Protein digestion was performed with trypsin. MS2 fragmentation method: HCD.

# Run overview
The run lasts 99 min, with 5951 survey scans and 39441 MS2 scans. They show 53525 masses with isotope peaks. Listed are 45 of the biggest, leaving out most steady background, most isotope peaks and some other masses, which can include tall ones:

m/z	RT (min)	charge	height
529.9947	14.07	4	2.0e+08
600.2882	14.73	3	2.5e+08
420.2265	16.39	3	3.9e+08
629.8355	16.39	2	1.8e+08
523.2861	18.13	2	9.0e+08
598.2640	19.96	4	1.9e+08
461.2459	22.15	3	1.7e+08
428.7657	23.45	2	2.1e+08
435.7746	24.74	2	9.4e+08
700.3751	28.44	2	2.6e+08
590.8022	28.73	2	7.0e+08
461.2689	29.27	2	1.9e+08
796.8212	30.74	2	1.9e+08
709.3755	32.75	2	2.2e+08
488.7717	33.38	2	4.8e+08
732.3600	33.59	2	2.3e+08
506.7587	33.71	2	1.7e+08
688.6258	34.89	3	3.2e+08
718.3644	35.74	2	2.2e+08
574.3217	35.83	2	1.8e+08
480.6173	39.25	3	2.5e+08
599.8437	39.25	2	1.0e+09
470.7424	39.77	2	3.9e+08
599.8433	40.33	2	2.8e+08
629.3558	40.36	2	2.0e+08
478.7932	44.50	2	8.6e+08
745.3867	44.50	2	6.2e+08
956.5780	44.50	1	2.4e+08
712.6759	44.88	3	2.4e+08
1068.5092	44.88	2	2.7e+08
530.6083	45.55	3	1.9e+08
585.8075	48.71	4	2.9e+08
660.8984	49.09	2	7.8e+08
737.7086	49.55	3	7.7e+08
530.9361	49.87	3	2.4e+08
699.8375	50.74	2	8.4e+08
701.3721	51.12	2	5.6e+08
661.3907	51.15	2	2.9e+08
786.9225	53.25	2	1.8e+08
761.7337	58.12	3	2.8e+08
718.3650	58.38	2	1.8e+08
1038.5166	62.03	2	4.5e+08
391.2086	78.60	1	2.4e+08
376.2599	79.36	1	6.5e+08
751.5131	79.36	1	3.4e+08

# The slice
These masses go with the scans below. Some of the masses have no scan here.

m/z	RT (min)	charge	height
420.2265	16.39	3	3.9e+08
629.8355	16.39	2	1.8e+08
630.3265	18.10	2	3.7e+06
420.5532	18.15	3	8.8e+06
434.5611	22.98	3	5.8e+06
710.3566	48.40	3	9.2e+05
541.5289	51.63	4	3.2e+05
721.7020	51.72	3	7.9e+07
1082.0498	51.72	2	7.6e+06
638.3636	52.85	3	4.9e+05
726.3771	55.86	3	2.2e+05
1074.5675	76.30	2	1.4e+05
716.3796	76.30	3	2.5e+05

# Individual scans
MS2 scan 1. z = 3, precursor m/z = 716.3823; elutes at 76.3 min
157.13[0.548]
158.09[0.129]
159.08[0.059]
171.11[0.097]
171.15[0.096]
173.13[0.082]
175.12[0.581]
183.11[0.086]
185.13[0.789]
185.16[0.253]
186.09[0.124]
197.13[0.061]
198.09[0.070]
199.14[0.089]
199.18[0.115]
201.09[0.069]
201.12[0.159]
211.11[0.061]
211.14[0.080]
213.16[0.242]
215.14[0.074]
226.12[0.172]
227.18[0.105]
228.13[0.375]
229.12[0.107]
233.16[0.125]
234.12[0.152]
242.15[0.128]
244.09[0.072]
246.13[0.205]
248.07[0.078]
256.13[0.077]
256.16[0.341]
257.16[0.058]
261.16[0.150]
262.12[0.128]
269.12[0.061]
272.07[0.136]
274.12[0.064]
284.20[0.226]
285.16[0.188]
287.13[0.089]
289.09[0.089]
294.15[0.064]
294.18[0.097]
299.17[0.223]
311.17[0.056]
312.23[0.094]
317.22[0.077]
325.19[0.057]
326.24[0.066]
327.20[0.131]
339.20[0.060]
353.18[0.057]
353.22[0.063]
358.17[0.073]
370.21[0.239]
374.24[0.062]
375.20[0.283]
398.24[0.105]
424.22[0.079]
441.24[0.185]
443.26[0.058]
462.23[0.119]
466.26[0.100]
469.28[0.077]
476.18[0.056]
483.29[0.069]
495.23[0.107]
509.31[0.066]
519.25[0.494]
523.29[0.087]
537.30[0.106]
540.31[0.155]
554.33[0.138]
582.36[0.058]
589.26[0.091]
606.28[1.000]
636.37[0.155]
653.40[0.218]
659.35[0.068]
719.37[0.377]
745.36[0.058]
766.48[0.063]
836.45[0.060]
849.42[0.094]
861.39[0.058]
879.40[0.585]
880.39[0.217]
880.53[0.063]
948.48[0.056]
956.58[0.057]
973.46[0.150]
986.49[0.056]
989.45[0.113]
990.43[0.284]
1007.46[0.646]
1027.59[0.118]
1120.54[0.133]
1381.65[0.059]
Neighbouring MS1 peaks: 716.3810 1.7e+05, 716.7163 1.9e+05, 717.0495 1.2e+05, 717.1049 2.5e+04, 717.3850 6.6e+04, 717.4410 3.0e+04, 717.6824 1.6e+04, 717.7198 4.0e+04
Possible peptides:
  IAALNAVINFIQC[+57.0215]LSGSAER (98%)
Fragment assignments: 157.13 = a2 | 158.09 = y1-NH3 | 159.08 = internal-SA | 171.11 = internal-AV | 173.13 = internal-LS-CO | 175.12 = y1 | 183.11 = internal-LS-H2O | 185.13 = b2 | 185.16 = internal-VI-CO | 186.09 = internal-NA | 201.09 = internal-AE | 201.12 = internal-LS | 213.16 = internal-VI | 228.13 = internal-LN | 234.12 = internal-NF-CO | 242.15 = internal-IQ | 246.13 = internal-C[+57.0215]L-CO | 256.16 = b3 | 262.12 = internal-NF | 274.12 = internal-C[+57.0215]L | 284.20 = internal-AVI | 285.16 = internal-NAV | 287.13 = y2-NH3 | 289.09 = internal-QC[+57.0215] | 299.17 = internal-ALN | 327.20 = internal-VIN | 358.17 = y3-NH3 | 370.21 = internal-AALN | 375.20 = y3 | 398.24 = internal-LNAV | 462.23 = y4 | 466.26 = b5-NH3 | 483.29 = b5 | 495.23 = y9-H2O++ | 519.25 = y5 | 537.30 = b6-NH3 | 554.33 = b6 | 589.26 = y6-NH3 | 606.28 = y6 | 636.37 = b7-NH3 | 653.40 = b7 | 719.37 = y7 | 766.48 = b8 | 861.39 = y8-H2O | 879.40 = y8 | 880.53 = b9 | 989.45 = y9-H2O | 990.43 = y9-NH3 | 1007.46 = y9 | 1027.59 = b10 | 1120.54 = y10 | 1381.65 = y12

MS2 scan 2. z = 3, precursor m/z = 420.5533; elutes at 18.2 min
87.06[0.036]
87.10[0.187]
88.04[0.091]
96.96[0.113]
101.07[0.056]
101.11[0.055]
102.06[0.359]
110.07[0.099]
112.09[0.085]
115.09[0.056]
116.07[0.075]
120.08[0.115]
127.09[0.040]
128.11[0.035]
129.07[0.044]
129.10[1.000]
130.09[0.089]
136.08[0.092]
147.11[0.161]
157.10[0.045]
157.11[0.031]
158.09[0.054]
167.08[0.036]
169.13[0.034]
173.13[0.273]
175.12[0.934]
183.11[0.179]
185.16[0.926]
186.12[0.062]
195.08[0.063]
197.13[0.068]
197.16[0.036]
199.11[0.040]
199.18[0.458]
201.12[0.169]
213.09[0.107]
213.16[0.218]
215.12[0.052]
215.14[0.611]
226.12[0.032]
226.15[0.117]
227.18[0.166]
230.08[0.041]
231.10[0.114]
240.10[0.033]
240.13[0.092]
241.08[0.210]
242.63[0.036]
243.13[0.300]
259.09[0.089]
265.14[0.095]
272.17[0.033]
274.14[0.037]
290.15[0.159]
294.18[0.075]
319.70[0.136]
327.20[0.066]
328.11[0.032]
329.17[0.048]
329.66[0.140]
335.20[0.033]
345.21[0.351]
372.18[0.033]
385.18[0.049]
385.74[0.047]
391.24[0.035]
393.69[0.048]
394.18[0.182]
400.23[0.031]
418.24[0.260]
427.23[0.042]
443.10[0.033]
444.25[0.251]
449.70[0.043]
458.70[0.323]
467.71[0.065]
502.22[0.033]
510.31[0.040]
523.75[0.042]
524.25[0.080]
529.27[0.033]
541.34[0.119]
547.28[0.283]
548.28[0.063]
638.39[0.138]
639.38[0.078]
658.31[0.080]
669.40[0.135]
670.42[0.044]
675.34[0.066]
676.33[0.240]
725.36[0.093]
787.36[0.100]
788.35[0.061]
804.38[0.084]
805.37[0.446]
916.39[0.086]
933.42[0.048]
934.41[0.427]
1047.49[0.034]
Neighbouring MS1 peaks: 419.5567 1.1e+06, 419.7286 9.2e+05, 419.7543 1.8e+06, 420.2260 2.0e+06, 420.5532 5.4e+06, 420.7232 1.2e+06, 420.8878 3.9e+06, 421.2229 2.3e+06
Possible peptides:
  VLLEEQ[+0.9840]EKDR (98%)
Fragment assignments: 88.04 = imm D | 101.11 = imm K | 102.06 = imm E | 112.09 = imm R-NH3 | 157.11 = y1-H2O | 158.09 = y1-NH3 | 175.12 = y1 | 185.16 = a2 | 213.16 = b2 | 265.14 = y4-H2O++ | 274.14 = y4++ | 290.15 = y2 | 329.66 = y5-H2O++ | 372.18 = internal-LEE | 394.18 = y6-H2O++ | 400.23 = y3-H2O | 418.24 = y3 | 458.70 = y7-H2O++ | 467.71 = y7++ | 524.25 = y8++ | 529.27 = y4-H2O | 547.28 = y4 | 658.31 = y5-H2O | 676.33 = y5 | 787.36 = y6-H2O | 788.35 = y6-NH3 | 805.37 = y6 | 916.39 = y7-H2O | 934.41 = y7 | 1047.49 = y8

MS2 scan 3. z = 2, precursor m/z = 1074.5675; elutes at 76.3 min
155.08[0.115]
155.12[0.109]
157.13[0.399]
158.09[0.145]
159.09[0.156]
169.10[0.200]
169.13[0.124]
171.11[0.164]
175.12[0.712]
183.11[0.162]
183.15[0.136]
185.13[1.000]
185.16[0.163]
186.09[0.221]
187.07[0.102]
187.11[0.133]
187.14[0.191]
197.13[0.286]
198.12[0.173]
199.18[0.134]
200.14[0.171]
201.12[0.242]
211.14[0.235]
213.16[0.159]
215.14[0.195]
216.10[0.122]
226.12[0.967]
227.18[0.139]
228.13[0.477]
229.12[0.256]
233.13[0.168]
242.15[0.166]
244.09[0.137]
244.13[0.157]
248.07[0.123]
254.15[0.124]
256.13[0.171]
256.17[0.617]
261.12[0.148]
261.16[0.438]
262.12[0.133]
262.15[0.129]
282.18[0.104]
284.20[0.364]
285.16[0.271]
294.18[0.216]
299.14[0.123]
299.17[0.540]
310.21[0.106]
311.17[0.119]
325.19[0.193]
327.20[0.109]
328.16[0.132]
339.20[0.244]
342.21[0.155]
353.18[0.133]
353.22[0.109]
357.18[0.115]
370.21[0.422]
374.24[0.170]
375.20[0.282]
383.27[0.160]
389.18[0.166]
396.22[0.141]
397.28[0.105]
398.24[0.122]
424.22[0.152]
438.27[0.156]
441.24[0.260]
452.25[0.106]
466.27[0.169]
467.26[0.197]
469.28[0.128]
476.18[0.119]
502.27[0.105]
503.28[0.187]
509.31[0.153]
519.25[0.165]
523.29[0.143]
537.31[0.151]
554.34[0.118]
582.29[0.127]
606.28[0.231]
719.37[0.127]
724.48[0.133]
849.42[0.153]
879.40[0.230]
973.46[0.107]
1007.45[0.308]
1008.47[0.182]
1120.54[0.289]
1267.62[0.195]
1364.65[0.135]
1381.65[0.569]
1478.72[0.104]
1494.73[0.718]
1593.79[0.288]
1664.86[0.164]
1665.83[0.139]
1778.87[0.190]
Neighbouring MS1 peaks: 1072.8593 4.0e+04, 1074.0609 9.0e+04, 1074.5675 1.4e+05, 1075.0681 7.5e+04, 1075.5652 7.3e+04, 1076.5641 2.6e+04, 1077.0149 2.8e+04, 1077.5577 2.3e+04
Possible peptides:
  IAALNAVINFIQC[+57.0215]LSGSAER at M+1 (99%)
Fragment assignments: 157.13 = a2 | 158.09 = y1-NH3 | 175.12 = y1 | 185.13 = b2 | 216.10 = internal-GSA | 256.17 = b3 | 284.20 = internal-AVI | 285.16 = internal-NAV | 299.17 = internal-ALN | 327.20 = internal-VIN | 370.21 = internal-AALN | 375.20 = y3 | 398.24 = internal-LNAV | 466.27 = b5-NH3 | 519.25 = y5 | 537.31 = b6-NH3 | 554.34 = b6 | 606.28 = y6 | 719.37 = y7 | 879.40 = y8 | 1007.45 = y9 | 1120.54 = y10 | 1267.62 = y11 | 1364.65 = y12-NH3 | 1381.65 = y12 | 1494.73 = y13 | 1593.79 = y14 | 1664.86 = y15 | 1778.87 = y16

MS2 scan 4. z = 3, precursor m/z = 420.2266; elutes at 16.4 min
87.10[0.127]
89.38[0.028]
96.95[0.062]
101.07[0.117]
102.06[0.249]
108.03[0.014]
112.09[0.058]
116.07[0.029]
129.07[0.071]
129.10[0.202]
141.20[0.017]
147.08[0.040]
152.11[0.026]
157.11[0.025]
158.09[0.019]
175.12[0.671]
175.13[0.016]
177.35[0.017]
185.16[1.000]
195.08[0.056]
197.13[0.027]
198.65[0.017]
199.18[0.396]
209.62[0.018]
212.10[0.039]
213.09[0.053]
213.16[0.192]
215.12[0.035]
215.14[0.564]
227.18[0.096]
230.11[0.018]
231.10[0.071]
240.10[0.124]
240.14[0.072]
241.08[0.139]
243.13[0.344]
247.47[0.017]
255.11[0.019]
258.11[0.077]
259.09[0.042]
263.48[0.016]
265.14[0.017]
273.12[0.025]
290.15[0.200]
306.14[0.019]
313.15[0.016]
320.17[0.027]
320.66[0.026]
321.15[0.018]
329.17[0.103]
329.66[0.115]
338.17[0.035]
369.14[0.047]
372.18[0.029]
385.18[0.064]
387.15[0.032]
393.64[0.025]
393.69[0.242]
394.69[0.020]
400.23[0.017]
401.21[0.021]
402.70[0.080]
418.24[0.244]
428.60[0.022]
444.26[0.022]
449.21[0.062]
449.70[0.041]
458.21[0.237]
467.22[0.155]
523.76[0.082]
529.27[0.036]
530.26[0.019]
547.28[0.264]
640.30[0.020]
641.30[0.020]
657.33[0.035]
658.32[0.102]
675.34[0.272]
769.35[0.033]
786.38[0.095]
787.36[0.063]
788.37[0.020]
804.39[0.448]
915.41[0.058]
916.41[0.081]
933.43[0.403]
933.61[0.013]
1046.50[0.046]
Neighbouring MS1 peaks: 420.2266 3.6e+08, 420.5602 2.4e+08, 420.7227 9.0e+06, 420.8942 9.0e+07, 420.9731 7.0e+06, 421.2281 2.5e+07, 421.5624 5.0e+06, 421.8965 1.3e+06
Against scan 2, this peptide measures about 0.98 Da lighter. Shared peaks include scan 2's b2, y1, y2, y3 and y4. Shifted by that mass, divided by the ion's charge: scan 2's y5 to 675.34, y6 to 804.39, y7 to 933.43, y7++ to 467.22, y8 to 1046.50.
Possible peptides:
  VLLEEQEKDR (99%)
Fragment assignments: 101.07 = imm Q | 102.06 = imm E | 112.09 = imm R-NH3 | 157.11 = y1-H2O | 158.09 = y1-NH3 | 175.12 = y1 | 185.16 = a2 | 199.18 = internal-LL-CO | 209.62 = y3++ | 213.16 = b2 | 215.14 = internal-LE-CO | 227.18 = internal-LL | 230.11 = internal-EQ-CO | 231.10 = internal-EE-CO | 240.10 = internal-EQ-H2O | 241.08 = internal-EE-H2O | 243.13 = internal-LE | 258.11 = internal-EQ | 259.09 = internal-EE | 265.14 = y4-H2O++ | 273.12 = y2-NH3 | 290.15 = y2 | 329.17 = y5-H2O++ | 329.66 = y5-NH3++ | 338.17 = y5++ | 369.14 = internal-EEQ-H2O | 372.18 = internal-LEE | 387.15 = internal-EEQ | 393.69 = y6-H2O++ | 400.23 = y3-H2O | 401.21 = y3-NH3 | 402.70 = y6++ | 418.24 = y3 | 458.21 = y7-H2O++ | 467.22 = y7++ | 523.76 = y8++ | 529.27 = y4-H2O | 530.26 = y4-NH3 | 547.28 = y4 | 657.33 = y5-H2O | 658.32 = y5-NH3 | 675.34 = y5 | 786.38 = y6-H2O | 787.36 = y6-NH3 | 804.39 = y6 | 933.43 = y7 | 1046.50 = y8

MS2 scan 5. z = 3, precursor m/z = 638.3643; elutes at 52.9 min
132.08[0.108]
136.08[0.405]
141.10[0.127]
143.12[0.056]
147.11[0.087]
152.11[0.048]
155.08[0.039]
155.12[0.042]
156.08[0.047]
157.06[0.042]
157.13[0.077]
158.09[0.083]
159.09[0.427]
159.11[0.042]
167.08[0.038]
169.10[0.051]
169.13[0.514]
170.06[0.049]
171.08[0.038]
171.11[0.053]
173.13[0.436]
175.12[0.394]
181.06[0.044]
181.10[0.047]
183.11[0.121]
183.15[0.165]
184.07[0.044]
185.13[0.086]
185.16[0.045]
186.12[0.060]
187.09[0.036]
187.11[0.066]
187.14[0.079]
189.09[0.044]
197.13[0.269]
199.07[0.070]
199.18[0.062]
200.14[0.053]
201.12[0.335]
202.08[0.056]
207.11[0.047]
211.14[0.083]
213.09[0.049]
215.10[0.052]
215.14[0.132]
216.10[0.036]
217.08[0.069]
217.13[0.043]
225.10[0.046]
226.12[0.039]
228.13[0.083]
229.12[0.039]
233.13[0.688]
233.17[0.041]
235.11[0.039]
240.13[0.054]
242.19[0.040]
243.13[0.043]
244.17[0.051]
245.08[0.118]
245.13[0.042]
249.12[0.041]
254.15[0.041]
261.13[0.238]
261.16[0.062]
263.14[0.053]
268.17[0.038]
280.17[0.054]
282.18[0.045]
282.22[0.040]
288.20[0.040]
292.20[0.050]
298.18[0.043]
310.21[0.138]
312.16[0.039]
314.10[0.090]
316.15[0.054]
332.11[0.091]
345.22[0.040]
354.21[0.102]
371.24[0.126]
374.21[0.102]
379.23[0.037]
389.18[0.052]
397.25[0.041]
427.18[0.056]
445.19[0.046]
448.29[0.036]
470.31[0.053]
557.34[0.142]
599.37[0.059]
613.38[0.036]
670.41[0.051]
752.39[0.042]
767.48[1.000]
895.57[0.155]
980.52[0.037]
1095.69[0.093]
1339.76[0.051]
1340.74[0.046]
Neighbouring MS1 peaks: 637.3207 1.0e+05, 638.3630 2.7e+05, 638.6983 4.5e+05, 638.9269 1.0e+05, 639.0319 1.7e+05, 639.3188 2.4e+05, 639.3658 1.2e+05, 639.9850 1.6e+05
Possible peptides:
  M[+15.9949]LLTVDESLKPLSVPVR (99%)
Fragment assignments: 158.09 = y1-NH3 | 175.12 = y1 | 186.12 = y3++ | 197.13 = b2-CH4SO | 233.13 = a2 | 261.13 = b2 | 280.17 = internal-PLS-H2O | 298.18 = internal-PLS | 310.21 = b3-CH4SO | 314.10 = internal-DES-H2O | 316.15 = internal-TVD | 332.11 = internal-DES | 354.21 = y3-NH3 | 371.24 = y3 | 374.21 = b3 | 397.25 = internal-PLSV | 445.19 = internal-TVDE | 448.29 = y8++ | 470.31 = y4 | 557.34 = y5 | 767.48 = y7 | 895.57 = y8 | 1095.69 = y10 | 1339.76 = y12

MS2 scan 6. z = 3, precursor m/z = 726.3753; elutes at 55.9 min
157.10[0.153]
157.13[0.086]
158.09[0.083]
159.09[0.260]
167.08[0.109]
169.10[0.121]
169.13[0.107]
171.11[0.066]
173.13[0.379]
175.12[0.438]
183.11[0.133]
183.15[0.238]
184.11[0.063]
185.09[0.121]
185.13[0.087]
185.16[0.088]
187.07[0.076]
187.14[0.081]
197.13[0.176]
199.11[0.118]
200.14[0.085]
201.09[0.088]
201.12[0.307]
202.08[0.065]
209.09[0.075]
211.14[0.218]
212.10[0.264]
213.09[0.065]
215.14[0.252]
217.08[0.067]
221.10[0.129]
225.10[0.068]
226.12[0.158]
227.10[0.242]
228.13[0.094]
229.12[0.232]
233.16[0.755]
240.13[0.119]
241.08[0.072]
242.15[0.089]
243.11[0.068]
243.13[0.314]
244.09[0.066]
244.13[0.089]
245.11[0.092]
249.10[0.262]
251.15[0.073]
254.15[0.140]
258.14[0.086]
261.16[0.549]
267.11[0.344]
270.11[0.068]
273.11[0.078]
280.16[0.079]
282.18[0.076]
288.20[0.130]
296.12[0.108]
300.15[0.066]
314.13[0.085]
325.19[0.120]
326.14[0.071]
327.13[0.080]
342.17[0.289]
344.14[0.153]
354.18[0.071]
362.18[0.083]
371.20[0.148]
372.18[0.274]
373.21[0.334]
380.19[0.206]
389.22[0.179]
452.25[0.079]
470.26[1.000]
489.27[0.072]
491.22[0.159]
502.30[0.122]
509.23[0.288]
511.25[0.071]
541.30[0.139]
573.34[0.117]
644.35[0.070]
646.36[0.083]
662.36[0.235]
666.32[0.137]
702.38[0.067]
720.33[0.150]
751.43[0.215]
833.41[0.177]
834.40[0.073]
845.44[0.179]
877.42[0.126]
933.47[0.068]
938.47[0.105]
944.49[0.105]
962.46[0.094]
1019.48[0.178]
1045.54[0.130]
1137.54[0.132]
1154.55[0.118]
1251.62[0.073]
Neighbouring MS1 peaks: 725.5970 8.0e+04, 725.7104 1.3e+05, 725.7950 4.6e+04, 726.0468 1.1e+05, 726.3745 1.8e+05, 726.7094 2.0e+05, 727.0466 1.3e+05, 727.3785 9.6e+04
Possible peptides:
  EHLEPNLEGLTVE[+14.0157]EAIQNK (85%)
  none of these (15%)
Fragment assignments: 244.13 = y2-NH3 | 249.10 = b2-H2O | 261.16 = y2 | 267.11 = b2 | 300.15 = internal-LEG | 325.19 = internal-PNL | 326.14 = internal-E[+14.0157]EA-H2O | 344.14 = internal-E[+14.0157]EA | 362.18 = b3-H2O | 371.20 = y3-H2O | 372.18 = y3-NH3 | 380.19 = b3 | 389.22 = y3 | 491.22 = b4-H2O | 502.30 = y4 | 509.23 = b4 | 511.25 = internal-PNLEG | 573.34 = y5 | 702.38 = y6 | 720.33 = b6 | 833.41 = b7 | 845.44 = y7 | 944.49 = y8 | 962.46 = b8 | 1019.48 = b9 | 1045.54 = y9

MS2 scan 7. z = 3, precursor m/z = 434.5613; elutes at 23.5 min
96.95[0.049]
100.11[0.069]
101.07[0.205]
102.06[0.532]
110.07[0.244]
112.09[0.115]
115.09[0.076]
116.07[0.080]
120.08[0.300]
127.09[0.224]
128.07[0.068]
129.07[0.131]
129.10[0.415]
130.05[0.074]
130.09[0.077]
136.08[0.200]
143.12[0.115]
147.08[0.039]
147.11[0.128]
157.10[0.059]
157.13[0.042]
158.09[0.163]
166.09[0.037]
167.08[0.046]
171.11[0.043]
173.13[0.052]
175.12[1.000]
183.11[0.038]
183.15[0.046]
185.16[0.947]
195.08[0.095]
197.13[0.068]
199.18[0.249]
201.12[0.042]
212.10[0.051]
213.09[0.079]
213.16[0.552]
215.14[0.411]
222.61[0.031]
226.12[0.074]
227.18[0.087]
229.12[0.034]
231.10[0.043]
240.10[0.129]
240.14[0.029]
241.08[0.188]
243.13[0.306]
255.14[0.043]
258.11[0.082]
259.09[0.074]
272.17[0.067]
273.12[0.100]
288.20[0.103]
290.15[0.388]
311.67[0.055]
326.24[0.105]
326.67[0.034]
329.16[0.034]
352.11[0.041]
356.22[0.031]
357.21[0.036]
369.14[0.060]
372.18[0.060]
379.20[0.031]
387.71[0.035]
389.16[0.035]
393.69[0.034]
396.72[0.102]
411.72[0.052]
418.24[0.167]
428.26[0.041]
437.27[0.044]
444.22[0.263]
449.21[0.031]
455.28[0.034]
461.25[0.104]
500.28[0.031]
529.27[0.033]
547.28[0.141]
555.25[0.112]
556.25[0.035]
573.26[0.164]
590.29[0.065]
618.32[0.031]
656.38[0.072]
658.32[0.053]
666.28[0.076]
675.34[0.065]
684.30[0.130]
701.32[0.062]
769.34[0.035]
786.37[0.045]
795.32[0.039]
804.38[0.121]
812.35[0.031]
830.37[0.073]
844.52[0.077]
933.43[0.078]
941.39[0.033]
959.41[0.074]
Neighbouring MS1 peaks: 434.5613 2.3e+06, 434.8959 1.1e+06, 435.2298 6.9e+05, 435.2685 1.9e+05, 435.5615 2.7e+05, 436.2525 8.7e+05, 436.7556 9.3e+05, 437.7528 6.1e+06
Possible peptides:
  [+43.0058]-VLLEEQEKDR (35%)
  VLLEEQEK[+43.0058]DR (25%)
  none of these (40%)
The fragments leave the site open.
Fragment assignments for the leading candidate: 101.07 = imm Q | 102.06 = imm E | 112.09 = imm R-NH3 | 115.09 = a1 | 158.09 = y1-NH3 | 175.12 = y1 | 273.12 = y2-NH3 | 290.15 = y2 | 356.22 = internal-LLE | 372.18 = internal-LEE | 393.69 = y6-H2O++ | 418.24 = y3 | 529.27 = y4-H2O | 547.28 = y4 | 658.32 = y5-NH3 | 675.34 = y5 | 786.37 = y6-H2O | 804.38 = y6 | 933.43 = y7

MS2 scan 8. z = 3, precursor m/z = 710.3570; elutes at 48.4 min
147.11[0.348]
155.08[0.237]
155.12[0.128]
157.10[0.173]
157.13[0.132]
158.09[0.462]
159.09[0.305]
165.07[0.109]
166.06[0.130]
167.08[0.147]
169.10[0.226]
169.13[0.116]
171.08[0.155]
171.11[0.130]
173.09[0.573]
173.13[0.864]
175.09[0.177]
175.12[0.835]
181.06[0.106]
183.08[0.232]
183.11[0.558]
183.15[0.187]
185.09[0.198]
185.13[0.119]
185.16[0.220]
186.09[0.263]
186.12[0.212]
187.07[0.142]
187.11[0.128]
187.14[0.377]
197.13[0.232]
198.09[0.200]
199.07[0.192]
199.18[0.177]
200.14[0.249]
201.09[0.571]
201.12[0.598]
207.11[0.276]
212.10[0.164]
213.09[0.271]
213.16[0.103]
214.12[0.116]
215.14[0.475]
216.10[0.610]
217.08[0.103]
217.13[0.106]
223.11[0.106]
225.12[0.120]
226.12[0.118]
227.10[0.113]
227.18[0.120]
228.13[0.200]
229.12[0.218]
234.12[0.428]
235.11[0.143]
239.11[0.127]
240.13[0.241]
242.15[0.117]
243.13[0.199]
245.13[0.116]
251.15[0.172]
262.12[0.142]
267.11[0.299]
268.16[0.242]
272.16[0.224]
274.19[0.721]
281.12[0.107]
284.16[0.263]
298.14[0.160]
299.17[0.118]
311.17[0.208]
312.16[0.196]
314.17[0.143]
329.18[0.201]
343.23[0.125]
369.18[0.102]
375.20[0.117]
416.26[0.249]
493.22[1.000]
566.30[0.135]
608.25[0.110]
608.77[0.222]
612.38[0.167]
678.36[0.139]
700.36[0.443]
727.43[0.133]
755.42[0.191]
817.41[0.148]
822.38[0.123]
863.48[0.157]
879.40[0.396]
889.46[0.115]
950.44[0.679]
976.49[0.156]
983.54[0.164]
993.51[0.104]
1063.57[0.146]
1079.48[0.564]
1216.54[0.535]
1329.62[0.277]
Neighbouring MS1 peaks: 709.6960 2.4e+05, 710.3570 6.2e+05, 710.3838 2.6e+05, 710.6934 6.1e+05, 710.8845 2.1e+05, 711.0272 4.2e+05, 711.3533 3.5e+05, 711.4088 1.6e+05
Possible peptides:
  VTTNLTAVIHEAGLTDGC[+71.0371]SR (70%)
  none of these (30%)
Fragment assignments: 158.09 = y1-NH3 | 173.13 = a2 | 175.12 = y1 | 183.11 = b2-H2O | 201.12 = b2 | 242.15 = internal-AGL | 245.13 = y2-NH3 | 272.16 = internal-TAV | 284.16 = b3-H2O | 311.17 = internal-TNL-H2O | 329.18 = internal-TNL | 493.22 = y4 | 608.77 = y11++ | 822.38 = y7 | 879.40 = y8 | 950.44 = y9 | 1079.48 = y10 | 1216.54 = y11 | 1329.62 = y12

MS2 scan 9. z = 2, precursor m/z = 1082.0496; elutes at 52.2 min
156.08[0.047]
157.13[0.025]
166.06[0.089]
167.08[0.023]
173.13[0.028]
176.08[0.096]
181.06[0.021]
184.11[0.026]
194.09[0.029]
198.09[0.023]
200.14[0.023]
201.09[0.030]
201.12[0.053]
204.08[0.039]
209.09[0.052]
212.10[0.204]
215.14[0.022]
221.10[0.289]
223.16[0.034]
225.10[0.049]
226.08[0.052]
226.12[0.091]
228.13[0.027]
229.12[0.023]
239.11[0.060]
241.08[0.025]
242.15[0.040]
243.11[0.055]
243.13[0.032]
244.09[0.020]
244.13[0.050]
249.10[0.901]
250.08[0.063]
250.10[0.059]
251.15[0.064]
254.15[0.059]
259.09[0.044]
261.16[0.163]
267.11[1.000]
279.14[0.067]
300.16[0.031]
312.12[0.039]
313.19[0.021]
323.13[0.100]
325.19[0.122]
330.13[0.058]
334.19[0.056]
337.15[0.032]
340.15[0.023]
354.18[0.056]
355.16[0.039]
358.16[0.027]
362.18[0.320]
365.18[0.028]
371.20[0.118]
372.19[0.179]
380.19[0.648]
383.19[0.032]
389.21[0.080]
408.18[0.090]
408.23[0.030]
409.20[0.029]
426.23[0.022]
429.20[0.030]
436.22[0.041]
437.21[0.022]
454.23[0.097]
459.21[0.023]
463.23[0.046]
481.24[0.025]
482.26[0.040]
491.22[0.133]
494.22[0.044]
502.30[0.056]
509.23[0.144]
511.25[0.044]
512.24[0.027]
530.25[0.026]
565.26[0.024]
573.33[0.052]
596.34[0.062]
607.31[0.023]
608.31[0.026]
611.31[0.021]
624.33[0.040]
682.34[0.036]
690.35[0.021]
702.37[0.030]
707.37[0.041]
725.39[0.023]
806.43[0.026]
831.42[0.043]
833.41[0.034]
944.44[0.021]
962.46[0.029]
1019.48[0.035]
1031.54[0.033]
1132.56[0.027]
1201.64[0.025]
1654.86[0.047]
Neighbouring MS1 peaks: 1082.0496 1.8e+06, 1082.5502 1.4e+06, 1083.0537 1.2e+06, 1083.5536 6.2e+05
Relative to scan 6, this peptide measures about 14.02 Da lighter. The peaks in common include that scan's b7, b8, b9, y2, y3, y4, y5 and y6. Shifted by that mass: that scan's y7 to 831.42, y9 to 1031.54.
Possible peptides:
  EHLEPNLEGLTVEEAIQNK (99%)
Fragment assignments: 173.13 = internal-TV-CO | 184.11 = internal-PN-CO | 200.14 = internal-NL-CO | 201.09 = internal-EA | 201.12 = internal-TV | 212.10 = internal-PN | 215.14 = internal-LT | 223.16 = internal-HL-CO | 228.13 = internal-NL | 229.12 = internal-VE | 239.11 = a2 | 241.08 = internal-EE-H2O | 242.15 = internal-IQ | 243.11 = internal-QN | 243.13 = internal-LE | 244.13 = y2-NH3 | 249.10 = b2-H2O | 251.15 = internal-HL | 259.09 = internal-EE | 261.16 = y2 | 267.11 = b2 | 300.16 = internal-LEG | 312.12 = internal-EEA-H2O | 313.19 = internal-AIQ | 325.19 = internal-PNL | 330.13 = internal-EEA | 340.15 = internal-VEE-H2O | 358.16 = internal-VEE | 362.18 = b3-H2O | 371.20 = y3-H2O | 372.19 = y3-NH3 | 380.19 = b3 | 389.21 = y3 | 429.20 = internal-VEEA | 454.23 = internal-LEPN | 459.21 = internal-TVEE | 481.24 = a4 | 491.22 = b4-H2O | 502.30 = y4 | 509.23 = b4 | 511.25 = internal-PNLEG | 573.33 = y5 | 608.31 = b11-H2O++ | 624.33 = internal-PNLEGL | 702.37 = y6 | 831.42 = y7 | 833.41 = b7 | 944.44 = b8-H2O | 962.46 = b8 | 1019.48 = b9 | 1031.54 = y9 | 1132.56 = b10 | 1201.64 = y11 | 1654.86 = y15

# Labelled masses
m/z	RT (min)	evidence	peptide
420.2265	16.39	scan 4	VLLEEQEKDR
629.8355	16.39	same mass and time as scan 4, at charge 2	VLLEEQEKDR
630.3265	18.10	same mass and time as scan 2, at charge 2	VLLEEQ[+0.9840]EKDR
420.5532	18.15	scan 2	VLLEEQ[+0.9840]EKDR
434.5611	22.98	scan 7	[+43.0058]-VLLEEQEKDR (only a guess)
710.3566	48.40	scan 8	VTTNLTAVIHEAGLTDGC[+71.0371]SR (uncertain)
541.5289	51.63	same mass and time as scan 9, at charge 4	EHLEPNLEGLTVEEAIQNK
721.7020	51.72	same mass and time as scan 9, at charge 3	EHLEPNLEGLTVEEAIQNK
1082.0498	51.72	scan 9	EHLEPNLEGLTVEEAIQNK
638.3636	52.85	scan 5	M[+15.9949]LLTVDESLKPLSVPVR
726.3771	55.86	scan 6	EHLEPNLEGLTVE[+14.0157]EAIQNK
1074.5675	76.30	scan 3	IAALNAVINFIQC[+57.0215]LSGSAER at M+1
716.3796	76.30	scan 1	IAALNAVINFIQC[+57.0215]LSGSAER